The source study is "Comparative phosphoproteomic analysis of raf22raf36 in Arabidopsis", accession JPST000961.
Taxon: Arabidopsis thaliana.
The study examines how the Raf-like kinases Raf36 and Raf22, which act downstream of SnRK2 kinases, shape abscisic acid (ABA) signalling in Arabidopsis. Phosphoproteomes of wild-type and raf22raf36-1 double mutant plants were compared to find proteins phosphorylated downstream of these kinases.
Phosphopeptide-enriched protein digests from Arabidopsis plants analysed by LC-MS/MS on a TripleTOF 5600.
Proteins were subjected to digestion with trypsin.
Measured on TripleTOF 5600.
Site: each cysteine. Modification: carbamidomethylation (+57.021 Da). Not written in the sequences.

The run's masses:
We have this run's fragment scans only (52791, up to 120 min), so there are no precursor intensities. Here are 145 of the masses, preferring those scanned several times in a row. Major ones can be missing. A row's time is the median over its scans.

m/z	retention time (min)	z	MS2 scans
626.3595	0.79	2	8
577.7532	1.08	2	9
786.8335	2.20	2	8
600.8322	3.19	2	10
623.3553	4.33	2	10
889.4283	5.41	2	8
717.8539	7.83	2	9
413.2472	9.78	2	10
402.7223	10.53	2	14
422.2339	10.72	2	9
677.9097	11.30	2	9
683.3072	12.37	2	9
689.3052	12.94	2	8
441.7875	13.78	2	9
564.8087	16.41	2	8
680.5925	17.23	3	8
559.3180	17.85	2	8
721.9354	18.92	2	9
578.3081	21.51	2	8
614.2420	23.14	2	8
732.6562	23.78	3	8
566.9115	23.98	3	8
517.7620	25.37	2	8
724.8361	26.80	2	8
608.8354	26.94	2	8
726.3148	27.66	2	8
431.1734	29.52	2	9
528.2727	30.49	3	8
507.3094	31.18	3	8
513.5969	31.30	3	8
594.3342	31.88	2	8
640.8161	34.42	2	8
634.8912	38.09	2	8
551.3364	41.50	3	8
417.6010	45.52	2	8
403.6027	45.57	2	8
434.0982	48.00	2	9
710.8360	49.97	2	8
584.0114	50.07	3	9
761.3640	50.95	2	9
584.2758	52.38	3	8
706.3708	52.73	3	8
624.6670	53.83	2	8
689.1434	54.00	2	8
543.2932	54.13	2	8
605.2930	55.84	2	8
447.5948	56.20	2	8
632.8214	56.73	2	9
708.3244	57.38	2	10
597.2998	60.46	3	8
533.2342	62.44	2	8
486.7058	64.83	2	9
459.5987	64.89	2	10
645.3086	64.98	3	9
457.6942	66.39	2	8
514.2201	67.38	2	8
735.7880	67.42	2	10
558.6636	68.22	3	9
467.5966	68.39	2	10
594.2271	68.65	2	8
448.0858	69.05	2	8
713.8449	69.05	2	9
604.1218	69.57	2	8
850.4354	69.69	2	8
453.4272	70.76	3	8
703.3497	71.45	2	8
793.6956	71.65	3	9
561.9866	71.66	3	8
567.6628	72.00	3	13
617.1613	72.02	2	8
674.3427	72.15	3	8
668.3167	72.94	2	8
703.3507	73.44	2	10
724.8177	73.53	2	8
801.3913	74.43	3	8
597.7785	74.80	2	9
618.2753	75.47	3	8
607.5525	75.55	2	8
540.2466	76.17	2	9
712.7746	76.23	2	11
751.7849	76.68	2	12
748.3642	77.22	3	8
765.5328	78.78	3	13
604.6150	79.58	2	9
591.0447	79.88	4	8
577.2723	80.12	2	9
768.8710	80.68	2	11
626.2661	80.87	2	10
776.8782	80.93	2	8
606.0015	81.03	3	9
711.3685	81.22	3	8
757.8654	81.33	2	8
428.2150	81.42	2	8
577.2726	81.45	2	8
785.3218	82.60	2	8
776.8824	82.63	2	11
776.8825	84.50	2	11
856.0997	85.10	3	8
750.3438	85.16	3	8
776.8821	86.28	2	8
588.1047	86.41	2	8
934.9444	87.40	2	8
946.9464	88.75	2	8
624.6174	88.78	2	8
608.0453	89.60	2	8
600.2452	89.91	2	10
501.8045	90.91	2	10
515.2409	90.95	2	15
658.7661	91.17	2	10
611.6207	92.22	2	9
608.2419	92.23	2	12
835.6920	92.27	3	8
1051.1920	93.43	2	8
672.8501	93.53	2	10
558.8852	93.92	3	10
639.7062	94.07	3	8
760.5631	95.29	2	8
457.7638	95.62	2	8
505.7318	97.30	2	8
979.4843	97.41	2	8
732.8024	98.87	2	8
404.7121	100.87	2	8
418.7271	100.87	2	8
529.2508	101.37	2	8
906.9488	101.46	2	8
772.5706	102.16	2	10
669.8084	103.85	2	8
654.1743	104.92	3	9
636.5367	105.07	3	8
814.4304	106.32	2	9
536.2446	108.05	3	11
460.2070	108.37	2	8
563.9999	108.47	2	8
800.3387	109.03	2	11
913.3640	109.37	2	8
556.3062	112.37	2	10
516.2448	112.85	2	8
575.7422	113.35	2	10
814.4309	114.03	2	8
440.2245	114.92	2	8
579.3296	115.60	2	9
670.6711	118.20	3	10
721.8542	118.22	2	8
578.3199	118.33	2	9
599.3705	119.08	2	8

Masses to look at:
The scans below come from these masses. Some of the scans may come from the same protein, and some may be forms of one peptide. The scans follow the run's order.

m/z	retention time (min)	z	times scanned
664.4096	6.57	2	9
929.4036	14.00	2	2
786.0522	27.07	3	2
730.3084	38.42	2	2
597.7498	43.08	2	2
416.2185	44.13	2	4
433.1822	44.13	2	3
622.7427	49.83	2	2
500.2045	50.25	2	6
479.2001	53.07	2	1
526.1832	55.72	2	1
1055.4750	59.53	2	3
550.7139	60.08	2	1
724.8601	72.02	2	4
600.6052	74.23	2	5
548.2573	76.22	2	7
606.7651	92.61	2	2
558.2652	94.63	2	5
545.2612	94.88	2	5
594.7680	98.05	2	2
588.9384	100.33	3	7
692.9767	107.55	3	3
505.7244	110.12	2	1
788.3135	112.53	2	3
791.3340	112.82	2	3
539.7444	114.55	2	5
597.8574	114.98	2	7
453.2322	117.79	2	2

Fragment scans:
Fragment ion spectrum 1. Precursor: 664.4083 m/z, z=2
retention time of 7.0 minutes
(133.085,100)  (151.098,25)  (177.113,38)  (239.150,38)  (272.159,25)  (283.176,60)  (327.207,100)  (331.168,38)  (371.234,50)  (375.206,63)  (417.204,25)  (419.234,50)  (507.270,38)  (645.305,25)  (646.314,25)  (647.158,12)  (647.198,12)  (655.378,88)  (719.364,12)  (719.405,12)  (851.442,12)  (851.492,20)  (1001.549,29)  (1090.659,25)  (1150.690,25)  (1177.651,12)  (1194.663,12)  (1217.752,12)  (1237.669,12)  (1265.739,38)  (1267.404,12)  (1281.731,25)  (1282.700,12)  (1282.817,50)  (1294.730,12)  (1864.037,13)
Putative peptide: no peptide assigned

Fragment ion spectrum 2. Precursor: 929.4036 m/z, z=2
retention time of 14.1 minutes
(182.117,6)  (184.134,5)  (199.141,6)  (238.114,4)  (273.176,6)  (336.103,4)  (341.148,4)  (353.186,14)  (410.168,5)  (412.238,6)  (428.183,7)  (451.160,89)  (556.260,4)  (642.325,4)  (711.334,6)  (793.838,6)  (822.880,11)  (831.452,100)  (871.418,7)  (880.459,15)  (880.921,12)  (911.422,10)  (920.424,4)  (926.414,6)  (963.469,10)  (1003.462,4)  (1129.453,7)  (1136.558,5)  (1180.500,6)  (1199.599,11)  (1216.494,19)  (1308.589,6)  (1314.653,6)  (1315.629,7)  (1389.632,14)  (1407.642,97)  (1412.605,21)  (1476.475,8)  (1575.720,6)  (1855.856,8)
Putative peptide: EAASSPVSGAADHQVPAS[Phospho]P
Probability: 0.99
Fragment assignments: b4-H2O = 341.15 | y4-H3PO4 = 353.19 | b5-H2O = 428.18 | y4 = 451.16 | b8-H2O = 711.33 | y16^2 = 793.84 | b18-H3PO4^2 = 822.88 | y11 = 1129.45 | b13 = 1180.50 | y12 = 1216.49 | b14 = 1308.59 | y14-H3PO4 = 1314.65 | b15-H2O = 1389.63 | b15 = 1407.64 | y14 = 1412.61 | b17 = 1575.72

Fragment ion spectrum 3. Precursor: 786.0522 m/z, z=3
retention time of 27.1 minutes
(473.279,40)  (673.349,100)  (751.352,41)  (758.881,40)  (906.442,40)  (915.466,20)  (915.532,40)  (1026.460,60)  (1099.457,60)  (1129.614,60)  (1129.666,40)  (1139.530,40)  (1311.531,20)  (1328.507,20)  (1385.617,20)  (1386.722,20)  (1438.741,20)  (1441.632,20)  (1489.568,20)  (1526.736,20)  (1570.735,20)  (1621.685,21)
Putative peptide: NSDIDPQEAQQTLEIAEANLR at M+1
Probability: 0.40
Other possibilities: NSDIDPQEAQ[Deamidated]QTLEIAEANLR (0.10)
A deamidated peptide is hard to tell from a heavier isotope of the unmodified one.
Fragment assignments, assuming the first: y4 = 473.28 | y6 = 673.35 | y10 = 1129.61 | y13-H2O = 1438.74

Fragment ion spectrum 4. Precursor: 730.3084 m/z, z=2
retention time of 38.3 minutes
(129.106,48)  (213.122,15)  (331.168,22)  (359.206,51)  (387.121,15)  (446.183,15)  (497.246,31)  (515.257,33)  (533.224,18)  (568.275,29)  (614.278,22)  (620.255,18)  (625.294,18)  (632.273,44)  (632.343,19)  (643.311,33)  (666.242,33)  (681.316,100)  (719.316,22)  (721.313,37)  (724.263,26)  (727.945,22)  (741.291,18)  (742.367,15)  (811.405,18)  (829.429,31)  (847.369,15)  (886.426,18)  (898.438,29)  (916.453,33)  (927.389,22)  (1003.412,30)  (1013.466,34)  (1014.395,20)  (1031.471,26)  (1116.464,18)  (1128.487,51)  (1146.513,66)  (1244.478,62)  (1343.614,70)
Putative peptide: SKDDSSVQSS[Phospho]PSR
Probability: 0.95
Fragment assignments: y3 = 359.21 | b4 = 446.18 | y5-H3PO4 = 515.26 | b5 = 533.22 | b6 = 620.26 | y6-H3PO4 = 643.31 | precursor-H3PO4^2 = 681.32 | b7 = 719.32 | precursor-H2O^2 = 721.31 | y6-NH3 = 724.26 | y6 = 741.29 | y8-H3PO4 = 829.43 | b8 = 847.37 | y9-H3PO4 = 916.45 | y8 = 927.39 | y10-H3PO4 = 1031.47 | y11-H3PO4 = 1146.51 | y11 = 1244.48

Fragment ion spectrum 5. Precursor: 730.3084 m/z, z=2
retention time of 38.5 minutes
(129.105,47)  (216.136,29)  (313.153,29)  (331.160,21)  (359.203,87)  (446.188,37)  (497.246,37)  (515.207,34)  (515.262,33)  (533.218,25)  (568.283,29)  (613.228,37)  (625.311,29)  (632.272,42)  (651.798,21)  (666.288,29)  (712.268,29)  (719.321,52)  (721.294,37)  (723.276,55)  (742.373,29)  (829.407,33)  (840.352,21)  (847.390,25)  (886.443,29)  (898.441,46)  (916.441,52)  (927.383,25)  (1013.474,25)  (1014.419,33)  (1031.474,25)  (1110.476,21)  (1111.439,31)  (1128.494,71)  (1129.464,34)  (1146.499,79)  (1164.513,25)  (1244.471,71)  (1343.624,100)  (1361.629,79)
The same precursor as scan 4 and at about the same time. Shared peaks include scan 4's b4, b5, b7, y3, y8 and y11.
Putative peptide: SKDDSSVQSS[Phospho]PSR
Probability: 0.90
Other possibilities: SKDDSSVQS[Phospho]SPSR (0.10)
The peaks do not settle the modification site.
Fragment assignments, assuming the first: b2 = 216.14 | b3-H2O = 313.15 | b3 = 331.16 | y3 = 359.20 | b4 = 446.19 | b5-H2O = 515.21 | y5-H3PO4 = 515.26 | b5 = 533.22 | y5 = 613.23 | b7 = 719.32 | precursor-H2O^2 = 721.29 | y6-H2O = 723.28 | y7-H3PO4 = 742.37 | y8-H3PO4 = 829.41 | y7 = 840.35 | b8 = 847.39 | y9-H3PO4 = 916.44 | y8 = 927.38 | y9 = 1014.42 | y10-H3PO4 = 1031.47 | y10-H2O = 1111.44 | y10 = 1129.46 | y11-H3PO4 = 1146.50 | y11 = 1244.47

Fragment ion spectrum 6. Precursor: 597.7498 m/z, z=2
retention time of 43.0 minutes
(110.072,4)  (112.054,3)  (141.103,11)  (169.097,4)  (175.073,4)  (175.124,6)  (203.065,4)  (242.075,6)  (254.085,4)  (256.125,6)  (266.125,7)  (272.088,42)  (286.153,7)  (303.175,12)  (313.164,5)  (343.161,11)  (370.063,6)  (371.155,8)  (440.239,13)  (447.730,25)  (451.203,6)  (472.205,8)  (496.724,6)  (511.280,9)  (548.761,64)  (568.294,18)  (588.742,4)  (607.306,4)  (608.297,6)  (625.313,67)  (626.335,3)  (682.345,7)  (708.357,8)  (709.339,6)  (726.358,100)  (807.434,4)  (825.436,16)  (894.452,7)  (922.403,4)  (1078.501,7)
Putative peptide: SDS[Phospho]VTGGAHQR
Probability: 0.99
Fragment assignments: imm H = 110.07 | a2 = 175.07 | b2 = 203.07 | int. HQ = 266.13 | b3-H3PO4 = 272.09 | y2-NH3 = 286.15 | y2 = 303.18 | y6^2 = 313.16 | b3 = 370.06 | b4-H3PO4 = 371.16 | y3 = 440.24 | y9-H3PO4^2 = 447.73 | b5-H3PO4 = 472.21 | y9^2 = 496.72 | y4 = 511.28 | precursor-H3PO4^2 = 548.76 | y5 = 568.29 | precursor-H2O^2 = 588.74 | y6-NH3 = 608.30 | y6 = 625.31 | y7-H2O = 708.36 | y7-NH3 = 709.34 | y7 = 726.36 | y8-H2O = 807.43 | y8 = 825.44 | y9-H3PO4 = 894.45 | b10-H3PO4 = 922.40

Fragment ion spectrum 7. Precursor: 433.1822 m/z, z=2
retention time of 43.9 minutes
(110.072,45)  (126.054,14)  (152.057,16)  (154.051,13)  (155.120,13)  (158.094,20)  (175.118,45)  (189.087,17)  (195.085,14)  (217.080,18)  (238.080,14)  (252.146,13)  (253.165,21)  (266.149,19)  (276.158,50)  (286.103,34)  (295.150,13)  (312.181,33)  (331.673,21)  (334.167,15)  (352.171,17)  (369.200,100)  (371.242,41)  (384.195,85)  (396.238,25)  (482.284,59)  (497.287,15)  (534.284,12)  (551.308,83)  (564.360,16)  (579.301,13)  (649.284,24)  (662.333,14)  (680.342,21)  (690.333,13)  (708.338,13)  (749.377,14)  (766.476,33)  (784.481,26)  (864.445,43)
Putative peptide: SES[Phospho]LGHR
Probability: 0.99
Fragment assignments: imm H = 110.07 | y1-NH3 = 158.09 | y1 = 175.12 | a2 = 189.09 | b2 = 217.08 | y5-H3PO4^2 = 276.16 | b3-H3PO4 = 286.10 | y2-NH3 = 295.15 | y2 = 312.18 | y3-NH3 = 352.17 | y3 = 369.20 | precursor-H3PO4^2 = 384.20 | y4 = 482.28 | y5-H3PO4 = 551.31 | y5 = 649.28 | y6-H3PO4 = 680.34

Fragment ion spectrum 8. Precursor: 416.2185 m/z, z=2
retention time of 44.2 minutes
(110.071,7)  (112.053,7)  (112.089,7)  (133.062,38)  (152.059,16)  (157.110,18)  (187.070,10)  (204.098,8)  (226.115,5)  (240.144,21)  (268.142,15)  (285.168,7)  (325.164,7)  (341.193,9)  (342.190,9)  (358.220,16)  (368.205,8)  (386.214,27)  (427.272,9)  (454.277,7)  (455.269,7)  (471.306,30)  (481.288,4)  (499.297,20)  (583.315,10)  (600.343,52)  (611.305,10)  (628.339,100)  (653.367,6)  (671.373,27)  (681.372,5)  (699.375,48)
Putative peptide: RQTIEAN
Probability: 0.98
Fragment assignments: y1 = 133.06 | y2-NH3 = 187.07 | y2 = 204.10 | b2-NH3 = 268.14 | b2 = 285.17 | a3 = 358.22 | b3-H2O = 368.21 | b3 = 386.21 | a4 = 471.31 | b4-H2O = 481.29 | b4 = 499.30 | a5 = 600.34 | b5 = 628.34 | b6-H2O = 681.37 | b6 = 699.38

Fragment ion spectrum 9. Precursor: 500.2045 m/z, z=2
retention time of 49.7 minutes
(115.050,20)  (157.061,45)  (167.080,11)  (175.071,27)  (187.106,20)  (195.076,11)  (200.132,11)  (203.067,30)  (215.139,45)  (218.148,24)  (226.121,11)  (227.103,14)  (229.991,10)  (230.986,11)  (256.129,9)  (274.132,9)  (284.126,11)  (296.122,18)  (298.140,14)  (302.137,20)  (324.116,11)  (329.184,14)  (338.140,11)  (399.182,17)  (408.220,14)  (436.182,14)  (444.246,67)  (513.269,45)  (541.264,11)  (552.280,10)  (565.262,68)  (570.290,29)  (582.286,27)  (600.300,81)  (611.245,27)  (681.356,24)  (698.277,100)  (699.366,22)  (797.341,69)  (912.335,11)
Putative peptide: SDVSS[Phospho]PEAK
Probability: 0.99
Fragment assignments: a2 = 175.07 | int. VS = 187.11 | b2 = 203.07 | y2 = 218.15 | int. PE = 227.10 | b3-H2O = 284.13 | int. PEA = 298.14 | b3 = 302.14 | y3-H2O = 329.18 | y7^2 = 399.18 | y4 = 444.25 | y5-H3PO4 = 513.27 | y6-H3PO4 = 600.30 | y5 = 611.25 | y6 = 698.28 | y7-H3PO4 = 699.37 | y7 = 797.34

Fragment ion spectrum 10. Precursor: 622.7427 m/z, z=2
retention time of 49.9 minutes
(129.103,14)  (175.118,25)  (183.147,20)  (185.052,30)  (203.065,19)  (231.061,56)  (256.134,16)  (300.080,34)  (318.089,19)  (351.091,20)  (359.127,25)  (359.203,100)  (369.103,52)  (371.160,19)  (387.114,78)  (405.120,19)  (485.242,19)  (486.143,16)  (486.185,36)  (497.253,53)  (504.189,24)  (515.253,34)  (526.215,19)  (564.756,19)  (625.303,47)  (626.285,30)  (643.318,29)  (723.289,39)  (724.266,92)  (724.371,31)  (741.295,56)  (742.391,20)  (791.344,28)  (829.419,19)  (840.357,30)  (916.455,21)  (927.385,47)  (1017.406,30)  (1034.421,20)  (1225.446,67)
Compared with scan 4, this peptide measures about 215.13 Da lighter. Shared peaks include scan 4's y3, y6 and y8. Moved by the same mass: that scan's b5 to 318.09 (b3 here), b6 to 405.12 (b4 here), b7 to 504.19 (b5 here).
Putative peptide: DDSSVQSS[Phospho]PSR
Probability: 0.95
Other possibilities: DDSSVQS[Phospho]SPSR (0.05)
The peaks do not settle the modification site.
Fragment assignments, assuming the first: y1 = 175.12 | a2 = 203.07 | b2 = 231.06 | b3-H2O = 300.08 | b3 = 318.09 | y3 = 359.20 | b4-H2O = 387.11 | b4 = 405.12 | b5-H2O = 486.19 | b5 = 504.19 | y5-H3PO4 = 515.25 | y6-H3PO4 = 643.32 | y6-H2O = 723.29 | y6-NH3 = 724.27 | y6 = 741.30 | y7-H3PO4 = 742.39 | y8-H3PO4 = 829.42 | y7 = 840.36 | y9-H3PO4 = 916.46 | y8 = 927.39

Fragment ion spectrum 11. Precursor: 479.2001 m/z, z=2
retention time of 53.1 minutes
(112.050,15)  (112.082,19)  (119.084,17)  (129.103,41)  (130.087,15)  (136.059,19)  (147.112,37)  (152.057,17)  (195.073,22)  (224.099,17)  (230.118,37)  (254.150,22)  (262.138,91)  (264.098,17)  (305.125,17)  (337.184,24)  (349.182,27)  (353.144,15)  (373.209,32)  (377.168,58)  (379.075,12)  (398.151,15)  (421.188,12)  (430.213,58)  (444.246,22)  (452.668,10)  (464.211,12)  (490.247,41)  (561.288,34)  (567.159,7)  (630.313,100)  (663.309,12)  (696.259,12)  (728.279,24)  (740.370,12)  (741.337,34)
Putative peptide: TQS[Phospho]AIDDK
Probability: 0.99
Fragment assignments: y1-H2O = 129.10 | y1-NH3 = 130.09 | y1 = 147.11 | y2 = 262.14 | y3 = 377.17 | precursor-H3PO4^2 = 430.21 | y4 = 490.25 | y5 = 561.29 | y6-H3PO4 = 630.31 | b6 = 696.26 | y6 = 728.28

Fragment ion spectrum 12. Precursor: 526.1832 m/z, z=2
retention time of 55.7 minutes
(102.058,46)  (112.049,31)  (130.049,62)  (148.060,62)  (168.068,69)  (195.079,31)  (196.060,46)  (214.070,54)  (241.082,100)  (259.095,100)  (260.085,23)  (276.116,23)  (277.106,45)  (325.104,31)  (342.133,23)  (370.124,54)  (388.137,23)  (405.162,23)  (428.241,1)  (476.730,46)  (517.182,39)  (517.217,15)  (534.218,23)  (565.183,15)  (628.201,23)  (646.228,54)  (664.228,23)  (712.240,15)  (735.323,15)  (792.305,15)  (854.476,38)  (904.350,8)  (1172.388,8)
Putative peptide: EEEEEEEE
Probability: 0.99
Fragment assignments: a1 = 102.06 | y1-H2O = 130.05 | y1 = 148.06 | b2-H2O = 241.08 | b2 = 259.10 | y2 = 277.11 | b3-H2O = 370.12 | b3 = 388.14 | b4 = 517.18 | b5-H2O = 628.20 | b5 = 646.23 | y5 = 664.23

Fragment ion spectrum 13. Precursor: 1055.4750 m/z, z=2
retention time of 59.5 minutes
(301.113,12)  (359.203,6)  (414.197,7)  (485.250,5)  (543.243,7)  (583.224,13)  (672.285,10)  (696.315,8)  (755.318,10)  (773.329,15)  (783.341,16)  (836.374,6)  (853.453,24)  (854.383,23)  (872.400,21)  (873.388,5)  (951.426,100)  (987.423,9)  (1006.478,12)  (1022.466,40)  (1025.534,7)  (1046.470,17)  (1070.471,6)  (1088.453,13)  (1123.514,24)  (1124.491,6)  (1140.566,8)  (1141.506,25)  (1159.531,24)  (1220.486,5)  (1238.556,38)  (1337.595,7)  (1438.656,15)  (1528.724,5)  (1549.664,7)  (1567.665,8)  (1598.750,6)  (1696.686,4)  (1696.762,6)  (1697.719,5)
Putative peptide: DGQIEETVDTAPASLGS[Phospho]PSR
Probability: 0.95
Fragment assignments: b3 = 301.11 | y3 = 359.20 | b4 = 414.20 | y5-H3PO4 = 485.25 | b5 = 543.24 | y5 = 583.22 | b6 = 672.29 | y6 = 696.32 | b7-H2O = 755.32 | b7 = 773.33 | y7 = 783.34 | y8-H2O = 836.37 | y9-H3PO4 = 853.45 | y8 = 854.38 | b8 = 872.40 | y9 = 951.43 | b9 = 987.42 | precursor-H3PO4^2 = 1006.48 | y10 = 1022.47 | y11-H3PO4 = 1025.53 | precursor-H2O^2 = 1046.47 | b10-H2O = 1070.47 | b10 = 1088.45 | y11 = 1123.51 | y12-H3PO4 = 1140.57 | b11-H2O = 1141.51 | b11 = 1159.53 | y12 = 1238.56 | y13 = 1337.60 | y14 = 1438.66 | y15-H2O = 1549.66 | y16-H3PO4 = 1598.75 | y16 = 1696.76

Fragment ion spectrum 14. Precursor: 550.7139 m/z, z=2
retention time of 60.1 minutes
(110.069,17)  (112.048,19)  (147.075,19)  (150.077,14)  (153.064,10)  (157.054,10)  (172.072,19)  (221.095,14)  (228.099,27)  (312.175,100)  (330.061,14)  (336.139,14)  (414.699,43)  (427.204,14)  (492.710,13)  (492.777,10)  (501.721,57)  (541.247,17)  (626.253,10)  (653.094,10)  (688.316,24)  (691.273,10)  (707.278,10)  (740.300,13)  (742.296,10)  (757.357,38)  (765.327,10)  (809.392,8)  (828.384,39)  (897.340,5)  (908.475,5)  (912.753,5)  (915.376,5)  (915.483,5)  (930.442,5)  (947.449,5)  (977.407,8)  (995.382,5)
Putative peptide: SSAS[Phospho]FNDHR
Probability: 0.90
Fragment assignments: imm H = 110.07 | a2 = 147.08 | b3-H2O = 228.10 | y2 = 312.18 | y7-H3PO4^2 = 414.70 | y3 = 427.20 | precursor-H3PO4^2 = 501.72 | y4 = 541.25 | y5 = 688.32 | b7-H3PO4 = 691.27 | y7-H3PO4 = 828.38 | y8-H2O = 995.38

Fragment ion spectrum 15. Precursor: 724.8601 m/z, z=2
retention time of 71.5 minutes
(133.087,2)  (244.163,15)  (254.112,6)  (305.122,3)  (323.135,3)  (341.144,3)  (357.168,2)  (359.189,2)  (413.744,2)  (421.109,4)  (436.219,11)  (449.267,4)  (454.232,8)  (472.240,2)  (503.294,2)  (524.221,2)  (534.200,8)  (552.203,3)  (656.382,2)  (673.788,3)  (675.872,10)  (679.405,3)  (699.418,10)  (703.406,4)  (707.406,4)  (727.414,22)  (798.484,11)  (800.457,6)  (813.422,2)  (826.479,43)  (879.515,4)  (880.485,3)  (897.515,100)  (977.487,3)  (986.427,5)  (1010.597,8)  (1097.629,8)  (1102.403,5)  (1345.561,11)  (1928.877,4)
Putative peptide: S[Phospho]PSSLPPSLSLQR
Probability: 0.85
Other possibilities: SPS[Phospho]SLPPSLSLQR (0.15)
The peaks do not settle the modification site.
Fragment assignments, assuming the first: b3-H3PO4 = 254.11 | b4-H3PO4 = 341.14 | b4-H2O = 421.11 | y8^2 = 449.27 | b5-H3PO4 = 454.23 | y4 = 503.29 | b5-H2O = 534.20 | b5 = 552.20 | precursor-H3PO4^2 = 675.87 | y6 = 703.41 | y7 = 800.46 | y8-H2O = 879.52 | y8-NH3 = 880.49 | y8 = 897.52 | y9 = 1010.60 | y10 = 1097.63

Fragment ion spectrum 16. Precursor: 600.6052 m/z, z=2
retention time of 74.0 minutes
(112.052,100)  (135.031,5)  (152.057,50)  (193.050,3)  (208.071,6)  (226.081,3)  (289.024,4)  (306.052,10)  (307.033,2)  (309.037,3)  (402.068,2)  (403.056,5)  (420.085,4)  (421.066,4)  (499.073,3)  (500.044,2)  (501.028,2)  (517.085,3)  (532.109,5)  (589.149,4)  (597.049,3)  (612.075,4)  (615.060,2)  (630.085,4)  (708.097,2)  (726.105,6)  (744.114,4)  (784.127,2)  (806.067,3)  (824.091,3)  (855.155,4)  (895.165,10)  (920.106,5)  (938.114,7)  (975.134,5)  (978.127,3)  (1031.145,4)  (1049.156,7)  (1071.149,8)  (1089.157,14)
Putative peptide: no reliable match

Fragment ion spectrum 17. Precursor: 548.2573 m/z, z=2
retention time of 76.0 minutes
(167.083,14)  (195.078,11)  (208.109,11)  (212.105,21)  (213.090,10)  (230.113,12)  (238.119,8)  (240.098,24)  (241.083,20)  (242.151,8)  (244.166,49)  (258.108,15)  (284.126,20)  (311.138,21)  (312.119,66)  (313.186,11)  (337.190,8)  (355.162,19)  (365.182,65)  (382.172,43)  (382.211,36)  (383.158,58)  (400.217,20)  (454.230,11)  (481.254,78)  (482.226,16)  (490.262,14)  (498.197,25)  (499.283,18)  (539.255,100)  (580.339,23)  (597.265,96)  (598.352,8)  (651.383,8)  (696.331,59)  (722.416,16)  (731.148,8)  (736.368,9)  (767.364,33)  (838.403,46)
Putative peptide: QEAAVVSS[Phospho]PK
Probability: 0.99
Fragment assignments: a2 = 230.11 | b2-H2O = 240.10 | b2-NH3 = 241.08 | int. AAV = 242.15 | y2 = 244.17 | b2 = 258.11 | b3-H2O = 311.14 | b3-NH3 = 312.12 | y3-H3PO4 = 313.19 | b4-H2O = 382.17 | b4-NH3 = 383.16 | y4-H3PO4 = 400.22 | b5-NH3 = 482.23 | y4 = 498.20 | y5-H3PO4 = 499.28 | precursor-H2O^2 = 539.26 | y5 = 597.27 | y6-H3PO4 = 598.35 | y6 = 696.33 | y7 = 767.36 | y8 = 838.40

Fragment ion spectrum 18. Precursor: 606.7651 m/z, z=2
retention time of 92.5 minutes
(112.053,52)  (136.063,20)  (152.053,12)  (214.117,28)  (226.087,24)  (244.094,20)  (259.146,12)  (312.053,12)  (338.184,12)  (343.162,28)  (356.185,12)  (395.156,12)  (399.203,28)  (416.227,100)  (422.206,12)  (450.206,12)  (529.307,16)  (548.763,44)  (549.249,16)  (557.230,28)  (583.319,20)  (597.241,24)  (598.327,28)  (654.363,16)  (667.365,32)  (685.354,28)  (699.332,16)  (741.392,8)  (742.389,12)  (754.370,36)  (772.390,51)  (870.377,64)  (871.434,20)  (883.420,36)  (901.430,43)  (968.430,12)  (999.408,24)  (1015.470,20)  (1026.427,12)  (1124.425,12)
Putative peptide: VNESSS[Phospho]LPGSR
Probability: 0.90
Other possibilities: VNESS[Phospho]SLPGSR (0.05)
The peaks do not settle the modification site.
Fragment assignments, assuming the first: b2 = 214.12 | b3 = 343.16 | y4-NH3 = 399.20 | y4 = 416.23 | y5 = 529.31 | y10^2 = 557.23 | y6-H3PO4 = 598.33 | y7-H3PO4 = 685.35 | b7-H3PO4 = 699.33 | y8-H3PO4 = 772.39 | y8 = 870.38 | y9-H3PO4 = 901.43 | y9 = 999.41 | y10-H3PO4 = 1015.47

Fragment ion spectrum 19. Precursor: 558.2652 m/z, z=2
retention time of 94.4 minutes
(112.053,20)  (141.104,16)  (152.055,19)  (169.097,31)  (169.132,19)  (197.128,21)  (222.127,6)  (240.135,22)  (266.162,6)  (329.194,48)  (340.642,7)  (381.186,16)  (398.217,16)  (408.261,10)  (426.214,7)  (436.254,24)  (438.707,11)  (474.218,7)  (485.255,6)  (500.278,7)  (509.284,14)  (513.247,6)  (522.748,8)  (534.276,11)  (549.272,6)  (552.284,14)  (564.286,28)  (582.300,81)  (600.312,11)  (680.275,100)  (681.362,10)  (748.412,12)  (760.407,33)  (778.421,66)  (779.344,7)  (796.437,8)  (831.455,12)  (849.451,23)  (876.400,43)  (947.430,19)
Putative peptide: APAPVPSS[Phospho]PGR
Probability: 0.95
Fragment assignments: a2 = 141.10 | b2 = 169.10 | int. PV-CO = 169.13 | int. PV = 197.13 | b3-H2O = 222.13 | b3 = 240.14 | y3 = 329.19 | y6^2 = 340.64 | y4-H3PO4 = 398.22 | a5 = 408.26 | b5 = 436.25 | y8^2 = 438.71 | y9^2 = 474.22 | y5-H3PO4 = 485.26 | precursor-H3PO4^2 = 509.28 | y10^2 = 522.75 | y6-H3PO4 = 582.30 | y6 = 680.28 | y7-H3PO4 = 681.36 | y8-H3PO4 = 778.42 | y7 = 779.34 | y9-H3PO4 = 849.45 | y8 = 876.40 | y9 = 947.43

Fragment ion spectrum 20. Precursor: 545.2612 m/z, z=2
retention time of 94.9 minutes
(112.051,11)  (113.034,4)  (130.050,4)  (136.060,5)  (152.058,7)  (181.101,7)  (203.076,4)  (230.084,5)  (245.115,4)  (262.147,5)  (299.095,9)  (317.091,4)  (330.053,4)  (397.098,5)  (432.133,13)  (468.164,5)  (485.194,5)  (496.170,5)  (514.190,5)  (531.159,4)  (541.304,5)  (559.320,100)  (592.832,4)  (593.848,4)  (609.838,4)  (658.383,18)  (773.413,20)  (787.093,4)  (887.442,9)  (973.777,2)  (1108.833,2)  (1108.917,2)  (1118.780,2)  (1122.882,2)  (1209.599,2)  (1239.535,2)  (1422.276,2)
Putative peptide: DSNDVPTVSR
Probability: 0.99
Fragment assignments: y2 = 262.15 | b3-H2O = 299.10 | b4 = 432.13 | y5-H2O = 541.30 | y5 = 559.32 | y6 = 658.38 | y7 = 773.41 | y8 = 887.44

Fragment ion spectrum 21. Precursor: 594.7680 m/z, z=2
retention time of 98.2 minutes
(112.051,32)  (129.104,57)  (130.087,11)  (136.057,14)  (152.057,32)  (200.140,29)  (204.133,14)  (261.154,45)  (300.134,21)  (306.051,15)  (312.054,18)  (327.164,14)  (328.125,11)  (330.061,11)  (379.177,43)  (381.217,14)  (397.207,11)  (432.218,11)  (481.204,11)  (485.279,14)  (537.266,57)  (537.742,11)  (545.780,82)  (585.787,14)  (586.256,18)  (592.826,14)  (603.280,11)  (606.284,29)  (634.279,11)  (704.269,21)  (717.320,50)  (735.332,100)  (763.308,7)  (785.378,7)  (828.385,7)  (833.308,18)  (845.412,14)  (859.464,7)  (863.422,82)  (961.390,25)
Putative peptide: NLKES[Phospho]FEGGK
Probability: 0.99
Fragment assignments: y1-NH3 = 130.09 | a2 = 200.14 | y2 = 204.13 | y3 = 261.15 | y8-H3PO4^2 = 432.22 | y8^2 = 481.20 | b4 = 485.28 | y5 = 537.27 | y9^2 = 537.74 | precursor-H3PO4^2 = 545.78 | precursor-NH3^2 = 586.26 | y6-H3PO4 = 606.28 | y6 = 704.27 | y7-H3PO4 = 735.33 | y7 = 833.31 | y8-H3PO4 = 863.42 | y8 = 961.39

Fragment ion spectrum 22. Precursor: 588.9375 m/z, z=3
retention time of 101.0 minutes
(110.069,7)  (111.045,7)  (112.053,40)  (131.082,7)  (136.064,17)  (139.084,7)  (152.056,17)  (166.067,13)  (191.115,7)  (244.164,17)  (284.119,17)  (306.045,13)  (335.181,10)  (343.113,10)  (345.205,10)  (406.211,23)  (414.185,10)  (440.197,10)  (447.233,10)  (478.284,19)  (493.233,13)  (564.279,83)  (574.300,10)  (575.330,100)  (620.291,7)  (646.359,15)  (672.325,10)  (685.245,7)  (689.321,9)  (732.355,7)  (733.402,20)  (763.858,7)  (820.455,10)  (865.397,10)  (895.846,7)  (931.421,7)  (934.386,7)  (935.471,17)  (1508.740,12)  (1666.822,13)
Putative peptide: SAS[Phospho]PPAAPADSSAPPHPK
Probability: 0.75
Other possibilities: S[Phospho]ASPPAAPADSSAPPHPK (0.20)
The peaks do not settle the modification site.
Fragment assignments, assuming the first: imm H = 110.07 | a2 = 131.08 | y3^2 = 191.12 | y2 = 244.16 | y4 = 478.28 | b6-H3PO4 = 493.23 | b7-H3PO4 = 564.28 | y5 = 575.33 | y6 = 646.36 | b9-H3PO4 = 732.36 | y7 = 733.40 | y9 = 935.47 | y16-H3PO4 = 1508.74

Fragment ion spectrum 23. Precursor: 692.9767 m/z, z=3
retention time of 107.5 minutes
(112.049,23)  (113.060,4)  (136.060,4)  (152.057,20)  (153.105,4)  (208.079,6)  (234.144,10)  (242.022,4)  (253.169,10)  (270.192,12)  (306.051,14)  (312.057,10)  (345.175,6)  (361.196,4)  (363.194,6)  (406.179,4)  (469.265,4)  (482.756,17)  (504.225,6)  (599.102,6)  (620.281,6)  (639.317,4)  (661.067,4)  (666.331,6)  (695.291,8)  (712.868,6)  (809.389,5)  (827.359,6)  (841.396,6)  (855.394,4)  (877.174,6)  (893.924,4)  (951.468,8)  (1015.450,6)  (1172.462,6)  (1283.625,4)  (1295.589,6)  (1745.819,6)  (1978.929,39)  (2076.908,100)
Putative peptide: IRPAGS[Phospho]REDM[Oxidation]TFGAEESK
Probability: 0.75
Fragment assignments: y2 = 234.14 | b2-NH3 = 253.17 | b2 = 270.19 | y3-H2O = 345.18 | y3 = 363.19 | b9-H3PO4^2 = 482.76 | y6 = 620.28 | y9 = 1015.45 | b16-H3PO4 = 1745.82 | precursor = 2076.91

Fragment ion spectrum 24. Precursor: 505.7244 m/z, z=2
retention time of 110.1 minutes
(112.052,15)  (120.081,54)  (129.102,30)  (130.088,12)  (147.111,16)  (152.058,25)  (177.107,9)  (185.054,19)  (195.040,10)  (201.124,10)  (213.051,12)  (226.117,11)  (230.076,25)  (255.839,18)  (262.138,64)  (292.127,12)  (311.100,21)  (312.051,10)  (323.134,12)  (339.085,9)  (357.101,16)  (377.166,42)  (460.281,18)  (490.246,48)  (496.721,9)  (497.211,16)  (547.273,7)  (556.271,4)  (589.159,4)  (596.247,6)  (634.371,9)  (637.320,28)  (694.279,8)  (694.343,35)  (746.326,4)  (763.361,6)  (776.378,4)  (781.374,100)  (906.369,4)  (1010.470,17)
Putative peptide: DNSGFIDDK
Probability: 0.99
Fragment assignments: imm F = 120.08 | y1-H2O = 129.10 | y1-NH3 = 130.09 | y1 = 147.11 | b2-NH3 = 213.05 | b2 = 230.08 | y2 = 262.14 | int. SGF = 292.13 | b4-NH3 = 357.10 | y3 = 377.17 | y4 = 490.25 | precursor-H2O^2 = 496.72 | precursor-NH3^2 = 497.21 | y5 = 637.32 | y6 = 694.34 | y7-H2O = 763.36 | y7 = 781.37

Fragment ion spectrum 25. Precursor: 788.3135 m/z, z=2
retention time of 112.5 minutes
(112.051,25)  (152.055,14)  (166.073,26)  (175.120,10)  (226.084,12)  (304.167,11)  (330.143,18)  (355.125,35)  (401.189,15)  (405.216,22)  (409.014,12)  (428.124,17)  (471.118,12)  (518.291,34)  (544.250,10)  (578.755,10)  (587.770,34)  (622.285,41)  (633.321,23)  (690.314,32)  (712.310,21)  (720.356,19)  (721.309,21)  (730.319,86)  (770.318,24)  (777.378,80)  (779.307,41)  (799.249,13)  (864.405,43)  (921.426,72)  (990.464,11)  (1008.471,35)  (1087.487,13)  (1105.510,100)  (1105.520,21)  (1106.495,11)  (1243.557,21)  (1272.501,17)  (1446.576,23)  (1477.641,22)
Putative peptide: [Acetyl]-SSSS[Phospho]PSGSGSDLTER
Probability: 0.98
Fragment assignments: y1 = 175.12 | y2 = 304.17 | y3 = 405.22 | b4 = 471.12 | y4 = 518.29 | y11-H2O^2 = 544.25 | y12-H3PO4^2 = 587.77 | y5 = 633.32 | y6 = 720.36 | y7 = 777.38 | precursor-H2O^2 = 779.31 | b8 = 799.25 | y8 = 864.41 | y9 = 921.43 | y10-H2O = 990.46 | y10 = 1008.47 | y11-H2O = 1087.49 | y11 = 1105.51 | y12 = 1272.50 | y14 = 1446.58

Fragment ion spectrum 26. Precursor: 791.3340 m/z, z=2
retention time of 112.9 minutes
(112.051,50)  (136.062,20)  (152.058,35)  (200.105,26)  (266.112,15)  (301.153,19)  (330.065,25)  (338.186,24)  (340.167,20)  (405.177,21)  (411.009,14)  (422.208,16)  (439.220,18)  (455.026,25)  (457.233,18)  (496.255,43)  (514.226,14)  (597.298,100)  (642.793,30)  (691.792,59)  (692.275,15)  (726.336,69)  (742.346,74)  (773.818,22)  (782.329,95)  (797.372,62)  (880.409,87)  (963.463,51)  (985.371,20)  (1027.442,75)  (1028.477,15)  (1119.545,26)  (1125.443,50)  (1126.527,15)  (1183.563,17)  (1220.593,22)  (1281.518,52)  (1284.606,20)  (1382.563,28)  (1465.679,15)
Putative peptide: AQTGVM[Oxidation]T[Phospho]AETGTYR
Probability: 0.99
Fragment assignments: b2 = 200.11 | b3 = 301.15 | y2 = 338.19 | b4-H2O = 340.17 | y3-NH3 = 422.21 | b5 = 457.23 | y4 = 496.26 | y9-H3PO4^2 = 514.23 | y5 = 597.30 | y12-H3PO4^2 = 642.79 | y12^2 = 691.79 | y6 = 726.34 | precursor-H3PO4^2 = 742.35 | precursor-H2O^2 = 782.33 | y7 = 797.37 | y8-H3PO4 = 880.41 | b9 = 985.37 | y9-H3PO4 = 1027.44 | y9 = 1125.44 | y10-H3PO4 = 1126.53 | y11-H3PO4 = 1183.56 | y11 = 1281.52 | y12-H3PO4 = 1284.61 | y12 = 1382.56

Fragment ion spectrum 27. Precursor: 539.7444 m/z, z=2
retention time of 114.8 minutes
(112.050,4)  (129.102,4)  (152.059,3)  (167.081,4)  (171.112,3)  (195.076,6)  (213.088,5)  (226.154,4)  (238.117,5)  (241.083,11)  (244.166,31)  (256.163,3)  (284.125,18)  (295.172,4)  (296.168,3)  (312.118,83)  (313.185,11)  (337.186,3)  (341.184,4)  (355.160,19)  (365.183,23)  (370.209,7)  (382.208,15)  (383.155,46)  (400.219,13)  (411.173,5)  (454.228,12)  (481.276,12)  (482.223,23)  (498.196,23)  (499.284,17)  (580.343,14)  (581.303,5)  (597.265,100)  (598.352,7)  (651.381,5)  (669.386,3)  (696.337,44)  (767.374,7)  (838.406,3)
Relative to scan 17, this peptide measures about 17.03 Da lighter. Recurring here: that scan's y2, y4, y5, y6, y7 and y8. Moved by the same mass: scan 17's b2 to 241.08.
Putative peptide: [Gln->pyro-Glu]-QEAAVVSS[Phospho]PK
Probability: 0.98
Fragment assignments: y1-H2O = 129.10 | int. AV = 171.11 | a2 = 213.09 | y2-H2O = 226.15 | b2 = 241.08 | y2 = 244.17 | a3 = 284.13 | b3 = 312.12 | y3-H3PO4 = 313.19 | a4 = 355.16 | b4 = 383.16 | y4-H3PO4 = 400.22 | a5 = 454.23 | b5 = 482.22 | y4 = 498.20 | y5-H3PO4 = 499.28 | b6 = 581.30 | y5 = 597.27 | y6-H3PO4 = 598.35 | y7-H3PO4 = 669.39 | y6 = 696.34 | y7 = 767.37 | y8 = 838.41

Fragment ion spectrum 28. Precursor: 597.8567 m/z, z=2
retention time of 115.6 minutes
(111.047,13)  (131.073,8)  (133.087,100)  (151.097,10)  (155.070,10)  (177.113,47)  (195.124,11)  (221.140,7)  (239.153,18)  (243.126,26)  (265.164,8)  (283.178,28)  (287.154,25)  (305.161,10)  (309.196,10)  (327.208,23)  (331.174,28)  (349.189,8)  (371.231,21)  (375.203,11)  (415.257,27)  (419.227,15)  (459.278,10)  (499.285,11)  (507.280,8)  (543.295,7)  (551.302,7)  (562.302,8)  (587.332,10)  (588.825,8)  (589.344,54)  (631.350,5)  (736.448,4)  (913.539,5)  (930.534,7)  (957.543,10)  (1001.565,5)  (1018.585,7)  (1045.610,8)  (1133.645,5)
Putative peptide: unknown

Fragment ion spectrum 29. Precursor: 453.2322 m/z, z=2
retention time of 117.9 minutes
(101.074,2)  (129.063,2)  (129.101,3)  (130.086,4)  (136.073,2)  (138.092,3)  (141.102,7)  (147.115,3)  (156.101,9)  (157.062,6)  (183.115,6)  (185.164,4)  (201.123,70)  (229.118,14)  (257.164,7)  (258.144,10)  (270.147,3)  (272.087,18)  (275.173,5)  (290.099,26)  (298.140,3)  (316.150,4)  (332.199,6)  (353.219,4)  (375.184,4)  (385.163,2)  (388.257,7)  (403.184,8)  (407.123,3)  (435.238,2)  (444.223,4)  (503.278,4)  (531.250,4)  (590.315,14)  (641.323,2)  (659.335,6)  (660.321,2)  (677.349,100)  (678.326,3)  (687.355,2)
Putative peptide: DLSSDLQK
Probability: 0.99
Fragment assignments: y1-NH3 = 130.09 | y1 = 147.12 | a2 = 201.12 | b2 = 229.12 | y2-H2O = 257.16 | y2-NH3 = 258.14 | int. SSD-H2O = 272.09 | y2 = 275.17 | int. SSD = 290.10 | b3-H2O = 298.14 | b3 = 316.15 | y3 = 388.26 | b4 = 403.18 | precursor-H2O^2 = 444.22 | y4 = 503.28 | y5 = 590.32 | y6-H2O = 659.34 | y6-NH3 = 660.32 | y6 = 677.35

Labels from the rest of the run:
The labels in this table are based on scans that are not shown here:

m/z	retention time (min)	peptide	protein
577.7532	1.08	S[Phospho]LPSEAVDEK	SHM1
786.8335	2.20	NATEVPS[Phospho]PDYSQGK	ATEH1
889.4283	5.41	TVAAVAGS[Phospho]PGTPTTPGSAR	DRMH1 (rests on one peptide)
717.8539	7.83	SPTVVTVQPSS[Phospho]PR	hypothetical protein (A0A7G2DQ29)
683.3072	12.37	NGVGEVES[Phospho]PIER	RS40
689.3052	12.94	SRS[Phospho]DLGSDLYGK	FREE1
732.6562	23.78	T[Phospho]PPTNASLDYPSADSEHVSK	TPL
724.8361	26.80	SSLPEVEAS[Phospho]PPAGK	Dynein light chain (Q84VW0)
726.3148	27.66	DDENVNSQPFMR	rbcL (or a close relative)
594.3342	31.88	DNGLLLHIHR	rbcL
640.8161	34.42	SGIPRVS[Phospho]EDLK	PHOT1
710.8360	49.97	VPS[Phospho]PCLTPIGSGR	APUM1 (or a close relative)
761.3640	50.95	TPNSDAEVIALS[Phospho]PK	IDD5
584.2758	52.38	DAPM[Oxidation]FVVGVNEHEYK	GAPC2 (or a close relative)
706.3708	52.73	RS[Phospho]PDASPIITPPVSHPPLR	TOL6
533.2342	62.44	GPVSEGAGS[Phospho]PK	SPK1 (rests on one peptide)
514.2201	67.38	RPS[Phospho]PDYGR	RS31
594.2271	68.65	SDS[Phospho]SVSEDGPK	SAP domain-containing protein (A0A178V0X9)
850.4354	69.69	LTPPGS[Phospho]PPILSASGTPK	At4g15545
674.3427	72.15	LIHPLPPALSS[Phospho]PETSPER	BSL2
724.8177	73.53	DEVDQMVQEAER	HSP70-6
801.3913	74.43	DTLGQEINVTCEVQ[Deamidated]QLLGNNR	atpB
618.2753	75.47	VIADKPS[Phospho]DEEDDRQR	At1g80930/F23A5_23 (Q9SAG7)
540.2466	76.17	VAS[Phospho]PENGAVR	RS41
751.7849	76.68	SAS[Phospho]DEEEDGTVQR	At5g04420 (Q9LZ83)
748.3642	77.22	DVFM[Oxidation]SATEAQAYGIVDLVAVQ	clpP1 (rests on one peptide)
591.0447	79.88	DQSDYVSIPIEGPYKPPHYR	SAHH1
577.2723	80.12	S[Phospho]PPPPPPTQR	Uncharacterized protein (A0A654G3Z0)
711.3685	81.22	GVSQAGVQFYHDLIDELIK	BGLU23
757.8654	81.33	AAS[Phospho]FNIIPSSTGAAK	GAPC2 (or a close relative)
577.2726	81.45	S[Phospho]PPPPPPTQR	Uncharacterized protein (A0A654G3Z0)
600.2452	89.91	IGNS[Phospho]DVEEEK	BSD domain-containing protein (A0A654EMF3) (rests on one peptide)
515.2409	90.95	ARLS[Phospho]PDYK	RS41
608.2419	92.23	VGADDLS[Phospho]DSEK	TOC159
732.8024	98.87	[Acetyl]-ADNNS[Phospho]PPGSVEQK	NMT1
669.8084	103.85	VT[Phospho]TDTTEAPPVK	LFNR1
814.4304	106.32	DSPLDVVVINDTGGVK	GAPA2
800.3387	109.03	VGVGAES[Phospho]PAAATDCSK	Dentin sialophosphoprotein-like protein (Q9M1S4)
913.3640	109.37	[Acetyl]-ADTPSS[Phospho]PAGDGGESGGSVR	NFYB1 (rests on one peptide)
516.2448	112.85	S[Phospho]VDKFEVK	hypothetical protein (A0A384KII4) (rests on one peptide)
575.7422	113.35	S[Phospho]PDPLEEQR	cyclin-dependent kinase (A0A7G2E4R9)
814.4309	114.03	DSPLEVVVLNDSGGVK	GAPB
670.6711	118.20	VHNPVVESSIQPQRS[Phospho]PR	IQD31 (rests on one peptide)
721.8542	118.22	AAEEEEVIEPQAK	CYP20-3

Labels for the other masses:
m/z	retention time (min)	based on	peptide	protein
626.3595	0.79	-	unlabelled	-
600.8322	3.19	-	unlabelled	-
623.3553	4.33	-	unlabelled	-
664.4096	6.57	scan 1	unlabelled	-
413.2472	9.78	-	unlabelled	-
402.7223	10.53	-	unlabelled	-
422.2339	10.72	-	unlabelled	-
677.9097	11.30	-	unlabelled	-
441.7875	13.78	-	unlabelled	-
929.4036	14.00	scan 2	EAASSPVSGAADHQVPAS[Phospho]P	MAP65-1
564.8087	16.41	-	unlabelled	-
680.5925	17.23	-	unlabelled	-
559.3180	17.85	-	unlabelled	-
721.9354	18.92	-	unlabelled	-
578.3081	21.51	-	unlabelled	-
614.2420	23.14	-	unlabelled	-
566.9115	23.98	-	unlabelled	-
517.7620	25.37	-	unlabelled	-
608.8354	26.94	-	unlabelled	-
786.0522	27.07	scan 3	NSDIDPQEAQQTLEIAEANLR at M+1 (only a guess)	atpE, if the peptide is right
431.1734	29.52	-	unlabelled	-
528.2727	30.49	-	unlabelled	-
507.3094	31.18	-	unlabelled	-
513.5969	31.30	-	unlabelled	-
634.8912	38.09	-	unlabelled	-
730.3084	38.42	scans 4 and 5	SKDDSSVQSS[Phospho]PSR	CHUP1
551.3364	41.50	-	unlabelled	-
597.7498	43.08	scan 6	SDS[Phospho]VTGGAHQR	CRWN1
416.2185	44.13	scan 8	RQTIEAN	atpE
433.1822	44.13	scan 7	SES[Phospho]LGHR	KING1
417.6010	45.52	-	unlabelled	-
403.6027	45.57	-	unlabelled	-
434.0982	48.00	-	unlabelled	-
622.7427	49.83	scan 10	DDSSVQSS[Phospho]PSR (site uncertain)	CHUP1
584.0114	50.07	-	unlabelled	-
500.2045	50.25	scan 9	SDVSS[Phospho]PEAK	KING1
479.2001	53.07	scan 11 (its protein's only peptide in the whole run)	TQS[Phospho]AIDDK	Cystic fibrosis transmembrane conductance regulator (A0A178W8X8) (rests on one peptide)
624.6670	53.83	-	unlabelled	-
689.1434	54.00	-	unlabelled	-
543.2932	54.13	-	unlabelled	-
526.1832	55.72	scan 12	EEEEEEEE	CHUP1 (or a close relative)
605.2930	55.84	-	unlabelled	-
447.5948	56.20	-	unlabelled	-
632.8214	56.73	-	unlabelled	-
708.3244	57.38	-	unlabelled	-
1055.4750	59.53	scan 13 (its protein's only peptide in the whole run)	DGQIEETVDTAPASLGS[Phospho]PSR	tRNA-dihydrouridine(16/17) synthase [NAD(P)(+)] (A0A178U7R5) (rests on one peptide)
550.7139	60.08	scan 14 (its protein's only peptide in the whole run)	SSAS[Phospho]FNDHR	FPP1 (rests on one peptide)
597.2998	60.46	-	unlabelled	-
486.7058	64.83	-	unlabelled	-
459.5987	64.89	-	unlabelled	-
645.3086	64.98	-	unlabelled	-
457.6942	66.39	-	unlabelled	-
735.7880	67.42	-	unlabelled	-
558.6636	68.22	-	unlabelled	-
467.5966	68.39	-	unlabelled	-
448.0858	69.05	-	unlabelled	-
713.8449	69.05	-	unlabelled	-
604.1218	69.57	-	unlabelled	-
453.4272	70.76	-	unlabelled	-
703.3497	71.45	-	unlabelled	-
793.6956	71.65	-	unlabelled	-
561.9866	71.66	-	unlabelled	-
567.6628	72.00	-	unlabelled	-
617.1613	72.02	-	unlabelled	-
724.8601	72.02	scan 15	S[Phospho]PSSLPPSLSLQR (site uncertain)	hypothetical protein (A0A384KZ18)
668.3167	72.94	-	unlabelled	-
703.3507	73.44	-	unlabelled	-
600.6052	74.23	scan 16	unlabelled	-
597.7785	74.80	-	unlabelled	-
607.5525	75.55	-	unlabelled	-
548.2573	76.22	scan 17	QEAAVVSS[Phospho]PK	AGD9
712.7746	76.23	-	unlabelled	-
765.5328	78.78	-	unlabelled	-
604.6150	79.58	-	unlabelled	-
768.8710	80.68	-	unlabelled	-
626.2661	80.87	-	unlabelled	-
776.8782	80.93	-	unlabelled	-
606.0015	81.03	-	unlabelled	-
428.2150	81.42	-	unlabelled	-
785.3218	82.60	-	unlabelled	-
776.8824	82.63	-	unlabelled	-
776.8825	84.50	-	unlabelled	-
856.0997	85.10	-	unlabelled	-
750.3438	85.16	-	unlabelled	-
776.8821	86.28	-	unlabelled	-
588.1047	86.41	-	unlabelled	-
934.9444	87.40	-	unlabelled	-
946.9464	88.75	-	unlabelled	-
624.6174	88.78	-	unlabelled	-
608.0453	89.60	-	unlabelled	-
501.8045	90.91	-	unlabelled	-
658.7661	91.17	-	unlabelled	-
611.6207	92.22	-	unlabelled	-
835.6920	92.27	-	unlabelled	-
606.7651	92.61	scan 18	VNESSS[Phospho]LPGSR (site uncertain)	JAC1
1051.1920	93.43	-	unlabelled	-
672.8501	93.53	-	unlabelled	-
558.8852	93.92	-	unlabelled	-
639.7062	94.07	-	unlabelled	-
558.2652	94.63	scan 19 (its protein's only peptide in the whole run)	APAPVPSS[Phospho]PGR	At4g08350 (rests on one peptide)
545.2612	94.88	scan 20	DSNDVPTVSR	BGLU22
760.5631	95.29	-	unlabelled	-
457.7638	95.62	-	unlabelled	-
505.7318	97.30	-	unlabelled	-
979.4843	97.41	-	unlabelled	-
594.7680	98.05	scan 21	NLKES[Phospho]FEGGK	WEB1
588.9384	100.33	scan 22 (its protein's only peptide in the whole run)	SAS[Phospho]PPAAPADSSAPPHPK (site uncertain)	PEX14 (rests on one peptide)
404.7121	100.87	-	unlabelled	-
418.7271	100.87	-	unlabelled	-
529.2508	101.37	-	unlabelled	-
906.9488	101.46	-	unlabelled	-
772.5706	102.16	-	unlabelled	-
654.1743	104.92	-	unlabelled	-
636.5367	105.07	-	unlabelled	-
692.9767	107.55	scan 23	IRPAGS[Phospho]REDM[Oxidation]TFGAEESK (uncertain)	EXA1, if the peptide is right
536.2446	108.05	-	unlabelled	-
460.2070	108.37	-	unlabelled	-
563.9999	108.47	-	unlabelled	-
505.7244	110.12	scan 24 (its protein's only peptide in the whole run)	DNSGFIDDK	CML49 (rests on one peptide)
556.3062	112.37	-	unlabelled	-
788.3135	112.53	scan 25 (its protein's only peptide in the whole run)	[Acetyl]-SSSS[Phospho]PSGSGSDLTER	PFD3 (rests on one peptide)
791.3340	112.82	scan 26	AQTGVM[Oxidation]T[Phospho]AETGTYR	STY46
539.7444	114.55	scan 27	[Gln->pyro-Glu]-QEAAVVSS[Phospho]PK	AGD9
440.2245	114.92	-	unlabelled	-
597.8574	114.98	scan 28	unlabelled	-
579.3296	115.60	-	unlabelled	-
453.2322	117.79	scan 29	DLSSDLQK	RRF
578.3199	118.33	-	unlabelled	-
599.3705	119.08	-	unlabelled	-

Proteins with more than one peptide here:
- Scans 4, 5, 10 and 12: 3 peptides of Protein CHUP1, chloroplastic (CHUP1, Q9LI74). These scans cover residues 57-64 and 454-466 of its 1004 residues. 1 of the peptides could also come from a close relative.
- Scans 7 and 9: 2 peptides of SNF1-related protein kinase regulatory subunit gamma-1 (KING1, Q8LBB2). These scans cover residues 12-27 of its 424 residues.